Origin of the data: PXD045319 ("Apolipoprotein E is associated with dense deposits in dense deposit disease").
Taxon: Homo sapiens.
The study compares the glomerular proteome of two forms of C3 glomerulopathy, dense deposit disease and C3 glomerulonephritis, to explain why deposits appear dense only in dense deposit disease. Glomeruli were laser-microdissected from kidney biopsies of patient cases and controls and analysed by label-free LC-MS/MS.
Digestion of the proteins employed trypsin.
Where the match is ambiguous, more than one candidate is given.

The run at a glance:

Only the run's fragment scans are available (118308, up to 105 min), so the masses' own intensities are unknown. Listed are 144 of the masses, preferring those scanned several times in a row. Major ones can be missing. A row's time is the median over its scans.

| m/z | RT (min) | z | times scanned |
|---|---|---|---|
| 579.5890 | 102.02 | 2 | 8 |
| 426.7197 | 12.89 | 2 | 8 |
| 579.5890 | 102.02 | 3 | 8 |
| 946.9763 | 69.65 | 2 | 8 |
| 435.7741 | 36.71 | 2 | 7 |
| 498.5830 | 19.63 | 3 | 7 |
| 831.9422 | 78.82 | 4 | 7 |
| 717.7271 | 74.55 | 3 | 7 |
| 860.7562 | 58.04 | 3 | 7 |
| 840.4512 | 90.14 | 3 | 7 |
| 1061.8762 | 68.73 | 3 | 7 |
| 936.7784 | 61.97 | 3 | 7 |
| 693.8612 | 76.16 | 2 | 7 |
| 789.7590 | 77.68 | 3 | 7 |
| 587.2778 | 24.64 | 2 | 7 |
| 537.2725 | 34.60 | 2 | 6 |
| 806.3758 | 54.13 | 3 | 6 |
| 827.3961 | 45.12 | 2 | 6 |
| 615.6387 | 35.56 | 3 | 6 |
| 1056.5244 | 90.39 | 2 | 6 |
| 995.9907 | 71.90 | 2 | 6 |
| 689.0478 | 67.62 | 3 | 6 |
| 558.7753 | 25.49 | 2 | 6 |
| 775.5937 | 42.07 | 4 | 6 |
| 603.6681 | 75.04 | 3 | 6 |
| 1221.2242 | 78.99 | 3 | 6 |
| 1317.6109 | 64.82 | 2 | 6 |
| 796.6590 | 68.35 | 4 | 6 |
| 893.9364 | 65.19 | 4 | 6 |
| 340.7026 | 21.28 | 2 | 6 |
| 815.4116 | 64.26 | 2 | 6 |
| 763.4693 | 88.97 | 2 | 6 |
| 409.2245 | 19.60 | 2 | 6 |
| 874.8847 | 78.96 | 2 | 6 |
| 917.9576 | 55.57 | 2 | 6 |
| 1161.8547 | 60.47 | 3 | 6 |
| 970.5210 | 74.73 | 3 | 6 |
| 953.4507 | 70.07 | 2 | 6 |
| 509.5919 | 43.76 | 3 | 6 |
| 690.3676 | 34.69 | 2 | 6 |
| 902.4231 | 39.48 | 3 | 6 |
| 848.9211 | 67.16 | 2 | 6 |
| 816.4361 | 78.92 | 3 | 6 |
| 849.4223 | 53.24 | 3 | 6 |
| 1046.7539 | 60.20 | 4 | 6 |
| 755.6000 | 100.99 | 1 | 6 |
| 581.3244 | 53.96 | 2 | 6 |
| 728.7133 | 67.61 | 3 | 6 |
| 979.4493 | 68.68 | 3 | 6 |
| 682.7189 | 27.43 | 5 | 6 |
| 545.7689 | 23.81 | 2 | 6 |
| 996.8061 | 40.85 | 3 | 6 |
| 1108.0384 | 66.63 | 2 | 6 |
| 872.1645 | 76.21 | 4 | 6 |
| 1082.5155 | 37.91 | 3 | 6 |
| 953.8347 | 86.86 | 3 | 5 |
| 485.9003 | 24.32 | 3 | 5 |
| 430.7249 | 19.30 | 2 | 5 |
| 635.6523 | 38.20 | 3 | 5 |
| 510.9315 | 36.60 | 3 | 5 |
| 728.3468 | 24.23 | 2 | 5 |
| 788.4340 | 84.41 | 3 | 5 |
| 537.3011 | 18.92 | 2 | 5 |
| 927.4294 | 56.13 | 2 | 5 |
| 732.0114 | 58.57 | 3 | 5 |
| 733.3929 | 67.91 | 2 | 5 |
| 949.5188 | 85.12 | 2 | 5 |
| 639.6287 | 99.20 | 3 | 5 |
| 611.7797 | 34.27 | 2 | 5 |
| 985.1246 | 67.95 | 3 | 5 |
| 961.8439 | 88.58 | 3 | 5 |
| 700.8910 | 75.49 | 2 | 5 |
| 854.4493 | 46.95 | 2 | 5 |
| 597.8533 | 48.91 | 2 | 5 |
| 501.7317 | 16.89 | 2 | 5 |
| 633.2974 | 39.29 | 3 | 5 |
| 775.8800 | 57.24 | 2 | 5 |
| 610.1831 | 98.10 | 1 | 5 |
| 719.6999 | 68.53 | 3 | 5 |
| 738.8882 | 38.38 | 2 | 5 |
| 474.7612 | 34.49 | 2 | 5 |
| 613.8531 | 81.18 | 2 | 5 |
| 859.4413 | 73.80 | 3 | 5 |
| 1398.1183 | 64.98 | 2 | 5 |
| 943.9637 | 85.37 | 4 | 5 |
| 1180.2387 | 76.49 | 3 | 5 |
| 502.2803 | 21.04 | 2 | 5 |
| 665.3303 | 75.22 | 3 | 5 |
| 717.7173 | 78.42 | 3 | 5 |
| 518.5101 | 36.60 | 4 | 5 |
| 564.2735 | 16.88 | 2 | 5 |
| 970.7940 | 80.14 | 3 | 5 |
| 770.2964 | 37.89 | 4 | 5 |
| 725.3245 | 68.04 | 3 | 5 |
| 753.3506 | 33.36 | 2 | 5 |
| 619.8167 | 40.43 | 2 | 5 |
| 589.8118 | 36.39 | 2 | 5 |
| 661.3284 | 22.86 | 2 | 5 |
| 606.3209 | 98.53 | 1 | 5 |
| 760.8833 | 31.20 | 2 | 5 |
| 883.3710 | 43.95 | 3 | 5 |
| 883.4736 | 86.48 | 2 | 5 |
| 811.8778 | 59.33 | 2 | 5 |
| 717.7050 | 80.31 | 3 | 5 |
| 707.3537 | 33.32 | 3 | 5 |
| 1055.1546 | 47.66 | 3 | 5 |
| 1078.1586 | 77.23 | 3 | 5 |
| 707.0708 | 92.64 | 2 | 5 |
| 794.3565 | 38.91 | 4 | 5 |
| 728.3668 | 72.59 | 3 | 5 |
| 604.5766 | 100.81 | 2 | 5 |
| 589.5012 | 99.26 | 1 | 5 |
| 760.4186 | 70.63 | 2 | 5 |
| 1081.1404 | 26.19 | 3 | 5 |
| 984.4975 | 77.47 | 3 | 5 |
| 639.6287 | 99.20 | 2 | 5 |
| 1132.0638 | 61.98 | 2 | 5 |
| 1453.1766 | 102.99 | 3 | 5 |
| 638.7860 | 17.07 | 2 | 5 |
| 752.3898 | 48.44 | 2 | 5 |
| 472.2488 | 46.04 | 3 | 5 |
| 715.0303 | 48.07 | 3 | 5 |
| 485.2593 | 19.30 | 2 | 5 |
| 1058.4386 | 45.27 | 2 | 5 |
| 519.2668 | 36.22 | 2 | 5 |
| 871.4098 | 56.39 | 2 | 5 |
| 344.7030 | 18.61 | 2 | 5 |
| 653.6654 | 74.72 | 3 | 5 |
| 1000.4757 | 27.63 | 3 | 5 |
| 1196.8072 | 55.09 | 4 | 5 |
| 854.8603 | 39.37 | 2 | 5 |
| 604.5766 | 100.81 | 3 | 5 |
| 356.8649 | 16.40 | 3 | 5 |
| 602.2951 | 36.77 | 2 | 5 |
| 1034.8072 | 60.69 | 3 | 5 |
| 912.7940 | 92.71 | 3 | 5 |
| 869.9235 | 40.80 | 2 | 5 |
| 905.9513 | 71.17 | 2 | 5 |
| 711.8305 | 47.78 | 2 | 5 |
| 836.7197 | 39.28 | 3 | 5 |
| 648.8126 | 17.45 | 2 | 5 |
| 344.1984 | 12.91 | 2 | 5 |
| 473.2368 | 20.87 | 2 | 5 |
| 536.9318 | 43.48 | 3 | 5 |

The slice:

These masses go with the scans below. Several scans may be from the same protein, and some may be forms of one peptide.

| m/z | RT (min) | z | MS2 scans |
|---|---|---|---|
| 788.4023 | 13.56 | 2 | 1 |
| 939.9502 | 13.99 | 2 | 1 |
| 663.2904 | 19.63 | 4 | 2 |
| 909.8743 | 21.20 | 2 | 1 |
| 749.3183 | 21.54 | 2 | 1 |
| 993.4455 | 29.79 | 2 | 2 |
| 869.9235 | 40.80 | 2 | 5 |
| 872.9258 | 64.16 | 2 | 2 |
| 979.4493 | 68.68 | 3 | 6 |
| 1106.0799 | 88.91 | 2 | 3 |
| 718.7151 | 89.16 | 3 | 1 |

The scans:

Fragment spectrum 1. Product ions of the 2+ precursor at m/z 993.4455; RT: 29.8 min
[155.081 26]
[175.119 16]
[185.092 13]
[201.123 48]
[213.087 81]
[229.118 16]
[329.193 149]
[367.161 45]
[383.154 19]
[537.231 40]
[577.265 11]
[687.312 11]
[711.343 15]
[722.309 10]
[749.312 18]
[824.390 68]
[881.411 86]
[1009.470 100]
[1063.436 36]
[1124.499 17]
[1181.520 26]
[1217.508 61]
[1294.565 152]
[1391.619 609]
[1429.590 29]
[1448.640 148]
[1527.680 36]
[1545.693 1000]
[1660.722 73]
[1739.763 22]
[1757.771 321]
Peak assignments: 155.081 is PG internal, 175.119 is y(1), 185.092 is PD-28 internal, 201.123 is a(2), 213.087 is PD internal, 229.118 is b(2), 329.193 is y(3), 367.161 is PDPG internal, 383.154 is PP[Oxidation]GD internal, 537.231 is PGPP[Oxidation]GD internal, 577.265 is b(6)-18, 687.312 is y(14)-18^2+, 711.343 is y(7), 824.390 is y(8), 881.411 is y(9), 1009.470 is y(10), 1124.499 is y(11), 1181.520 is y(12), 1294.565 is y(13), 1391.619 is y(14), 1448.640 is y(15), 1527.680 is y(16)-18, 1545.693 is y(16), 1660.722 is y(17), 1739.763 is y(18)-18, 1757.771 is y(18)
Peptide call: DIPDPGPP[Oxidation]GDQGP[Oxidation]P[Oxidation]GPDGPR
Assignment confidence: leaning
Source protein: Collagen alpha-4(IV) chain (COL4A4, P53420), if the peptide is right

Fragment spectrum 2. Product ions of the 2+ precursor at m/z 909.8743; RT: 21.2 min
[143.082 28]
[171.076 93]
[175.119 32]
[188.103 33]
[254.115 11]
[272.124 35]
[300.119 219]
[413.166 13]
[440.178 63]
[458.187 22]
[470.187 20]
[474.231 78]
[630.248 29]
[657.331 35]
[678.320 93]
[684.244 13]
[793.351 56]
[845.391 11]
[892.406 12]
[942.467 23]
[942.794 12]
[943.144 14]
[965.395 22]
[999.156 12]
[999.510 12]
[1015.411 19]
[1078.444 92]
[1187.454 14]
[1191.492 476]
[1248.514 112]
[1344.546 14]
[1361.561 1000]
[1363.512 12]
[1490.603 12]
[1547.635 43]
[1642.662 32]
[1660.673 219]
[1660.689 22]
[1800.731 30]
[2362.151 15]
Peak assignments: 143.082 is P[Oxidation]G-28 internal, 171.076 is P[Oxidation]G internal, 175.119 is y(1), 254.115 is b(3)-18, 272.124 is b(3), 300.119 is P[Oxidation]GE internal, 413.166 is P[Oxidation]GEP[Oxidation] internal, 440.178 is b(5)-18, 458.187 is b(5), 470.187 is P[Oxidation]GEP[Oxidation]G internal, 474.231 is y(4), 678.320 is y(6), 793.351 is y(7), 965.395 is y(9), 1078.444 is y(10), 1191.492 is y(11), 1248.514 is y(12), 1344.546 is y(13)-17, 1361.561 is y(13), 1490.603 is y(14), 1547.635 is y(15), 1642.662 is y(16)-18, 1660.673 is y(16)
Peptide call: GTP[Oxidation]GEP[Oxidation]GP[Oxidation]P[Oxidation]GDDGFP[Oxidation]GER
Assignment confidence: leaning
Source protein: Collagen alpha-4(IV) chain (COL4A4, P53420), if the peptide is right

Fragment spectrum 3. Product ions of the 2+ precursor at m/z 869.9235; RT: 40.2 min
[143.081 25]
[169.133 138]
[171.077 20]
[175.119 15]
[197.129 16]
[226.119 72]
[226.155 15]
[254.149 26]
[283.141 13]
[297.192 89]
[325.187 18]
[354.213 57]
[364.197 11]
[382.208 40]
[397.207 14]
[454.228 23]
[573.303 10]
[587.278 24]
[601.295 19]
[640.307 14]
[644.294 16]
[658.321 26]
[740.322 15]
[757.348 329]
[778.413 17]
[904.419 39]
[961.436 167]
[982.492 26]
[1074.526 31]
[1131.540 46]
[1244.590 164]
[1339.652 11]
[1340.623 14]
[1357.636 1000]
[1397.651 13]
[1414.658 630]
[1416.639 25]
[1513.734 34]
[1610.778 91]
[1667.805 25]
Peak assignments: 143.081 is GP[Oxidation]-28 internal, 169.133 is PV-28 internal, 171.077 is GP[Oxidation] internal, 175.119 is y(1), 197.129 is PV internal, 226.119 is b(3), 254.149 is GPV internal, 297.192 is a(4), 325.187 is b(4), 354.213 is a(5), 364.197 is b(5)-18, 382.208 is b(5), 397.207 is P[Oxidation]P[Oxidation]GL internal, 454.228 is P[Oxidation]P[Oxidation]GLG internal, 587.278 is y(5), 601.295 is P[Oxidation]P[Oxidation]GLGF internal, 644.294 is y(6), 740.322 is y(7)-17, 757.348 is y(7), 778.413 is b(9), 904.419 is y(8), 961.436 is y(9), 982.492 is b(11), 1074.526 is y(10), 1131.540 is y(11), 1244.590 is y(12), 1340.623 is y(13)-17, 1357.636 is y(13), 1414.658 is y(14), 1513.734 is y(15), 1610.778 is y(16), 1667.805 is y(17)
Peptide call: AGPVGP[Oxidation]P[Oxidation]GLGFP[Oxidation]GP[Oxidation]P[Oxidation]GER
Assignment confidence: leaning
Source protein: Collagen alpha-4(IV) chain (COL4A4, P53420), if the peptide is right

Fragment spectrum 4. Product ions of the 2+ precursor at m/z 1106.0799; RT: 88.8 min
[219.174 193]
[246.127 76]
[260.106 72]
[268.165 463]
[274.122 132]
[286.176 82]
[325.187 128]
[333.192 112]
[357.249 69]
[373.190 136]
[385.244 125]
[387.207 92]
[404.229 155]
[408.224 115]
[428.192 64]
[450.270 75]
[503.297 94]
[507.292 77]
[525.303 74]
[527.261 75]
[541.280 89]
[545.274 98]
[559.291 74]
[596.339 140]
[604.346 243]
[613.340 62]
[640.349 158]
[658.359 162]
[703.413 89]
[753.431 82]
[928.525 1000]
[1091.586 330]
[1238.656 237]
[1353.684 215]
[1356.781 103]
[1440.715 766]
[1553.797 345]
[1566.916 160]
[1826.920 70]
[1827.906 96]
Peak assignments: 246.127 is C[Carbamidomethyl]L-28 internal, 260.106 is VC[Carbamidomethyl] internal, 268.165 is b(3)-18, 274.122 is C[Carbamidomethyl]L internal, 286.176 is b(3), 325.187 is PGAV internal, 333.192 is y(2), 357.249 is a(4), 373.190 is LVC[Carbamidomethyl] internal, 385.244 is b(4), 387.207 is y(3)-17, 404.229 is y(3), 503.297 is y(4), 525.303 is PGAVTV internal, 527.261 is b(5)-18, 545.274 is b(5), 604.346 is y(5), 640.349 is b(6)-18, 658.359 is b(6), 703.413 is y(6), 753.431 is b(7)-18, 928.525 is y(9), 1091.586 is y(10), 1238.656 is y(11), 1353.684 is y(12), 1440.715 is y(13), 1553.797 is y(14), 1826.920 is y(16)
Peptide call: ATLVC[Carbamidomethyl]LISDFYPGAVTVAWK
Assignment confidence: confident
Source protein: Immunoglobulin lambda constant 2 (IGLC2, P0DOY2) (or a close relative)

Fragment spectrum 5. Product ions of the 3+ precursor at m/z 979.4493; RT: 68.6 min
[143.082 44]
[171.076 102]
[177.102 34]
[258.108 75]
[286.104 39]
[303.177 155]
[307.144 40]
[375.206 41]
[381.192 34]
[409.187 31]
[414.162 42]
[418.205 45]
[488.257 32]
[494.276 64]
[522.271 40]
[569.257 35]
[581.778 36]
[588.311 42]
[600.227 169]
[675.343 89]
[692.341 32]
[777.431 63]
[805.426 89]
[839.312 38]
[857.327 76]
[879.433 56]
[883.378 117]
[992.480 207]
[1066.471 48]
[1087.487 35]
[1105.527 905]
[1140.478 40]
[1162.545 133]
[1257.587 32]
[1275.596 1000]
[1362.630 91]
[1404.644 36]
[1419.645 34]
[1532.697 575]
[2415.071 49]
Peak assignments: 143.082 is P[Oxidation]G-28 internal, 171.076 is P[Oxidation]G internal, 177.102 is a(2), 258.108 is P[Oxidation]GS internal, 286.104 is P[Oxidation]GD internal, 303.177 is y(3), 375.206 is b(4), 414.162 is P[Oxidation]GDQ internal, 418.205 is y(4), 494.276 is a(5), 522.271 is b(5), 569.257 is P[Oxidation]GLP[Oxidation]GD internal, 581.778 is y(12)^2+, 588.311 is y(6), 600.227 is P[Oxidation]GDQGE internal, 675.343 is y(7), 692.341 is b(7), 777.431 is a(8), 805.426 is b(8), 879.433 is y(9), 992.480 is y(10), 1066.471 is y(22)^2+, 1105.527 is y(11), 1162.545 is y(12), 1257.587 is b(13)-18, 1275.596 is b(13), 1362.630 is y(14), 1404.644 is b(14), 1419.645 is y(15), 1532.697 is y(16), 2415.071 is y(25)
Peptide call: GFIGFP[Oxidation]GLP[Oxidation]GDQGEP[Oxidation]GSP[Oxidation]GP[Oxidation]P[Oxidation]GFSGIDGAR
Assignment confidence: leaning
Source protein: Collagen alpha-4(IV) chain (COL4A4, P53420), if the peptide is right

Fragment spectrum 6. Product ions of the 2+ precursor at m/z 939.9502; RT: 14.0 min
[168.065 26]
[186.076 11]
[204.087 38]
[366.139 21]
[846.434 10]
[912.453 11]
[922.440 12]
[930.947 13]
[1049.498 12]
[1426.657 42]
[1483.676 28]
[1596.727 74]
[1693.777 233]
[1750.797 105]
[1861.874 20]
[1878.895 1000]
Peak assignments: 912.453 is y(10), 930.947 is precursor-18^2+, 1426.657 is y(16), 1483.676 is y(17), 1596.727 is y(18), 1693.777 is y(19), 1750.797 is y(20), 1878.895 is precursor
Peptide call: KGPP[Oxidation]GP[Oxidation]P[Oxidation]GSSGP[Oxidation]P[Oxidation]GPAGATGR
Assignment confidence: doubtful
Other possibilities: KGPP[Oxidation]GP[Oxidation]P[Oxidation]GSSGPP[Oxidation]GP[Oxidation]AGATGR (doubtful)
The fragments leave the site open.
Source protein: Collagen alpha-4(IV) chain (COL4A4, P53420), if the peptide is right

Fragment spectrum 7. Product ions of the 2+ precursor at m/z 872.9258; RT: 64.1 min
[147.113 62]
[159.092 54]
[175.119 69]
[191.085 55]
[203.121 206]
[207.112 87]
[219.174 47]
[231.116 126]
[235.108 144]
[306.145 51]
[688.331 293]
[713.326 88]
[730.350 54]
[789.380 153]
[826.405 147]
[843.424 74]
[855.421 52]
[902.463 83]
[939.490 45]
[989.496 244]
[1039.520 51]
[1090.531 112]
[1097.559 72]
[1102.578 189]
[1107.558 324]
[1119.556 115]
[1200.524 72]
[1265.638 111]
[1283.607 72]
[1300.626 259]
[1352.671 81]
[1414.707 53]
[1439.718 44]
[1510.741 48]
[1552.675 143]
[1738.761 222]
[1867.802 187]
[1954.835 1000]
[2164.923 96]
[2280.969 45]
Peak assignments: 147.113 is y(1), 159.092 is imm. W, 207.112 is a(2), 235.108 is b(2), 306.145 is b(3), 688.331 is y(5), 789.380 is y(6), 902.463 is y(7), 989.496 is y(8), 1102.578 is y(9), 1265.638 is y(10), 1283.607 is b(12), 1352.671 is y(11), 1439.718 is y(12), 1510.741 is y(13)
Peptide call: YAASSYLSLTPEQ[Deamidated]WK
Assignment confidence: fairly confident
Source protein: Immunoglobulin lambda constant 2 (IGLC2, P0DOY2) (or a close relative)

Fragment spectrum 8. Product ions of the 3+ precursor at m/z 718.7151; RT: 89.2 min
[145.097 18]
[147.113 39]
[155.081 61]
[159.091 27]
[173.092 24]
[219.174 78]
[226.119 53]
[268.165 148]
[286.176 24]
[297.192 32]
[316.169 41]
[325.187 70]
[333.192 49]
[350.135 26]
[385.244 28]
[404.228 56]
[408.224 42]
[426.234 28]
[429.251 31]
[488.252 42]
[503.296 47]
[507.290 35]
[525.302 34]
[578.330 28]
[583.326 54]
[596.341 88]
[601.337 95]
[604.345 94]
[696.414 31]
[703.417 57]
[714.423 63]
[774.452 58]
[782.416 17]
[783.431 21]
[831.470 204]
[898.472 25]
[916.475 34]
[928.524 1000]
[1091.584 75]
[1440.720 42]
Compared with scan 4, this peptide measures about 57.02 Da lighter. Shared peaks include that scan's y(2), y(3), y(4), y(5), y(6), y(9), y(10) and y(13). Shifted by that mass: scan 4's b(5) to 488.252, b(6) to 601.337.
Peak assignments: 145.097 is a(2), 147.113 is y(1), 155.081 is b(2)-18, 159.091 is imm. W, 173.092 is b(2), 226.119 is PGA internal, 268.165 is b(3)-18, 286.176 is b(3), 316.169 is y(2)-17, 325.187 is PGAV internal, 333.192 is y(2), 350.135 is SDF internal, 385.244 is b(4), 404.228 is y(3), 426.234 is PGAVT internal, 429.251 is LVCL internal, 488.252 is b(5), 503.296 is y(4), 525.302 is PGAVTV internal, 583.326 is b(6)-18, 601.337 is b(6), 604.345 is y(5), 696.414 is b(7)-18, 703.417 is y(6), 714.423 is b(7), 774.452 is y(7), 831.470 is y(8), 898.472 is b(9)-18, 916.475 is b(9), 928.524 is y(9), 1091.584 is y(10), 1440.720 is y(13)
Peptide call: ATLVCLISDFYPGAVTVAWK
Assignment confidence: confident
Source protein: Immunoglobulin lambda constant 2 (IGLC2, P0DOY2) (or a close relative)

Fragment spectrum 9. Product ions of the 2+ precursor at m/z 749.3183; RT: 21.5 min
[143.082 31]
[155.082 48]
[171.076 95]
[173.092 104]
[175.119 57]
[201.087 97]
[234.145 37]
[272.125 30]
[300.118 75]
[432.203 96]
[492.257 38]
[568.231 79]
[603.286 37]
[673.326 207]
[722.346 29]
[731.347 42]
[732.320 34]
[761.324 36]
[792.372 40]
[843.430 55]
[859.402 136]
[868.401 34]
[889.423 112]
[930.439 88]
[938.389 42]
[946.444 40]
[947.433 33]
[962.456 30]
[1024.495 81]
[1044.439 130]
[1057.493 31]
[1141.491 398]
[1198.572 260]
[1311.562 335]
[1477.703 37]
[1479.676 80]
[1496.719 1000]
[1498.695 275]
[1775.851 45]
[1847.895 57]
Peak assignments: 175.119 is y(1), 272.125 is a(3), 300.118 is b(3), 432.203 is y(3), 761.324 is y(6), 1044.439 is y(9), 1141.491 is y(10), 1311.562 is y(12)
Peptide call: GEP[Oxidation]GPPADVDDC[Carbamidomethyl]PR
Assignment confidence: leaning
Source protein: Collagen alpha-4(IV) chain (COL4A4, P53420), if the peptide is right

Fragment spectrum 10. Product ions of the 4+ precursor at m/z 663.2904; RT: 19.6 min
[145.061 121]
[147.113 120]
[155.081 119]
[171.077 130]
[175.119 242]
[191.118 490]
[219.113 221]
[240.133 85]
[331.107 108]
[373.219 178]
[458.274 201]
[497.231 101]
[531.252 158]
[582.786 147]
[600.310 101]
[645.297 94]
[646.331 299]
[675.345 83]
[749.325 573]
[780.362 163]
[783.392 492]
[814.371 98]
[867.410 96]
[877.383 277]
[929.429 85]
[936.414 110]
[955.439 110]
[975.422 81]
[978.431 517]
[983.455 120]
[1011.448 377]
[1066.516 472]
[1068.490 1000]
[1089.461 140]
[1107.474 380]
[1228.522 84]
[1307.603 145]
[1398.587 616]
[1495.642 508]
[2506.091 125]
Peak assignments: 145.061 is b(2), 155.081 is GP internal, 171.077 is P[Oxidation]G internal, 175.119 is y(1), 331.107 is P[Oxidation]GC[Carbamidomethyl] internal, 458.274 is y(4), 646.331 is y(6), 783.392 is y(7), 955.439 is y(9), 983.455 is a(11), 1011.448 is b(11), 1068.490 is y(10), 1228.522 is y(11), 1398.587 is y(13), 1495.642 is y(14), 2506.091 is y(25)
Peptide call: GSP[Oxidation]GRP[Oxidation]GP[Oxidation]P[Oxidation]GSSGPP[Oxidation]GC[Carbamidomethyl]P[Oxidation]GDHGMP[Oxidation]GLR
Assignment confidence: doubtful
Source protein: Collagen alpha-4(IV) chain (COL4A4, P53420), if the peptide is right

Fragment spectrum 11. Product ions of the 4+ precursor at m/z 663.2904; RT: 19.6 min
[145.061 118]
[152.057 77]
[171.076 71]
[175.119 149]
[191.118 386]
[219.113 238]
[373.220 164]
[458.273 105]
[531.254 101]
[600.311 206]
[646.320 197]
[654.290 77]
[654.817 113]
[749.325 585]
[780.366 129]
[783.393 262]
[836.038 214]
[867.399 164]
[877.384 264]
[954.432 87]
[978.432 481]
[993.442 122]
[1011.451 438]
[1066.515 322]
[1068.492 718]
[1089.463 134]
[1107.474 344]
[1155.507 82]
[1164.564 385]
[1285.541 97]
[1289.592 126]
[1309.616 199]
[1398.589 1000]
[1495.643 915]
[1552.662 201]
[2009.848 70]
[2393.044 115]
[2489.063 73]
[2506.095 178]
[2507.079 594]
Peak assignments: 145.061 is b(2), 171.076 is P[Oxidation]G internal, 175.119 is y(1), 458.273 is y(4), 783.393 is y(7), 836.038 is y(25)^3+, 867.399 is b(9), 993.442 is b(11)-18, 1011.451 is b(11), 1068.492 is y(10), 1155.507 is b(13), 1285.541 is y(12), 1398.589 is y(13), 1495.643 is y(14), 1552.662 is y(15), 2009.848 is y(20), 2393.044 is y(24), 2489.063 is y(25)-17, 2506.095 is y(25)
Peptide call: GSP[Oxidation]GRP[Oxidation]GP[Oxidation]P[Oxidation]GSSGPP[Oxidation]GC[Carbamidomethyl]P[Oxidation]GDHGMP[Oxidation]GLR
Assignment confidence: tentative
Source protein: Collagen alpha-4(IV) chain (COL4A4, P53420), if the peptide is right

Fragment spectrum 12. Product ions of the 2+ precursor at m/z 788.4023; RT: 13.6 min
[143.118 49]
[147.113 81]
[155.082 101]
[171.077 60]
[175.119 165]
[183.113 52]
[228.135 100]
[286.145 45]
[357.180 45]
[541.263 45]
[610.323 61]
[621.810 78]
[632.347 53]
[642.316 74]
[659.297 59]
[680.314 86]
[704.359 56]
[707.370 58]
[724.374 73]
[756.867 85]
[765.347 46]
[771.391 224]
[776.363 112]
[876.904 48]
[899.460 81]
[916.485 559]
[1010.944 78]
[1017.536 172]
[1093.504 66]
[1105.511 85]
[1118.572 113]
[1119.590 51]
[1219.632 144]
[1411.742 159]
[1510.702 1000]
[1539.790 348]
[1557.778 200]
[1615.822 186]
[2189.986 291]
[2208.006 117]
Peak assignments: 147.113 is y(1), 228.135 is b(3), 357.180 is b(4), 541.263 is b(6)-18, 610.323 is y(11)^2+, 642.316 is b(7)-18, 724.374 is y(13)^2+, 899.460 is y(8)-17, 916.485 is y(8), 1017.536 is y(9), 1118.572 is y(10), 1219.632 is y(11)
Peptide call: AGVETTTPSK[Methyl]QSNNK
Assignment confidence: leaning
Source protein: Immunoglobulin lambda constant 2 (IGLC2, P0DOY2) (or a close relative), if the peptide is right

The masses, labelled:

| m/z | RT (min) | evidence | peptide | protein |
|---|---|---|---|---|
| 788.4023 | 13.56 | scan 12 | AGVETTTPSK[Methyl]QSNNK (uncertain) | IGLC2 (or a close relative), if the peptide is right |
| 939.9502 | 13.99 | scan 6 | KGPP[Oxidation]GP[Oxidation]P[Oxidation]GSSGP[Oxidation]P[Oxidation]GPAGATGR (only a guess) | COL4A4, if the peptide is right |
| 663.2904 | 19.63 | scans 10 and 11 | GSP[Oxidation]GRP[Oxidation]GP[Oxidation]P[Oxidation]GSSGPP[Oxidation]GC[Carbamidomethyl]P[Oxidation]GDHGMP[Oxidation]GLR (only a guess) | COL4A4, if the peptide is right |
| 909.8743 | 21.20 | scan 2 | GTP[Oxidation]GEP[Oxidation]GP[Oxidation]P[Oxidation]GDDGFP[Oxidation]GER (uncertain) | COL4A4, if the peptide is right |
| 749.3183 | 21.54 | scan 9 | GEP[Oxidation]GPPADVDDC[Carbamidomethyl]PR (uncertain) | COL4A4, if the peptide is right |
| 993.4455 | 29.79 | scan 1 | DIPDPGPP[Oxidation]GDQGP[Oxidation]P[Oxidation]GPDGPR (uncertain) | COL4A4, if the peptide is right |
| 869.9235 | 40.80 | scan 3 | AGPVGP[Oxidation]P[Oxidation]GLGFP[Oxidation]GP[Oxidation]P[Oxidation]GER (uncertain) | COL4A4, if the peptide is right |
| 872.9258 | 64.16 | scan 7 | YAASSYLSLTPEQ[Deamidated]WK | IGLC2 (or a close relative) |
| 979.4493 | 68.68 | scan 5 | GFIGFP[Oxidation]GLP[Oxidation]GDQGEP[Oxidation]GSP[Oxidation]GP[Oxidation]P[Oxidation]GFSGIDGAR (uncertain) | COL4A4, if the peptide is right |
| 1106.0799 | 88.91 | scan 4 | ATLVC[Carbamidomethyl]LISDFYPGAVTVAWK | IGLC2 (or a close relative) |
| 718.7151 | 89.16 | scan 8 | ATLVCLISDFYPGAVTVAWK | IGLC2 (or a close relative) |

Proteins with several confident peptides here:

- Scans 4, 7 and 8: 2 peptides of Immunoglobulin lambda constant 2 (IGLC2, P0DOY2). These scans cover residues 24-43 and 66-80 of its 106 residues. Each could also come from a close relative. Scan 12 may belong here too.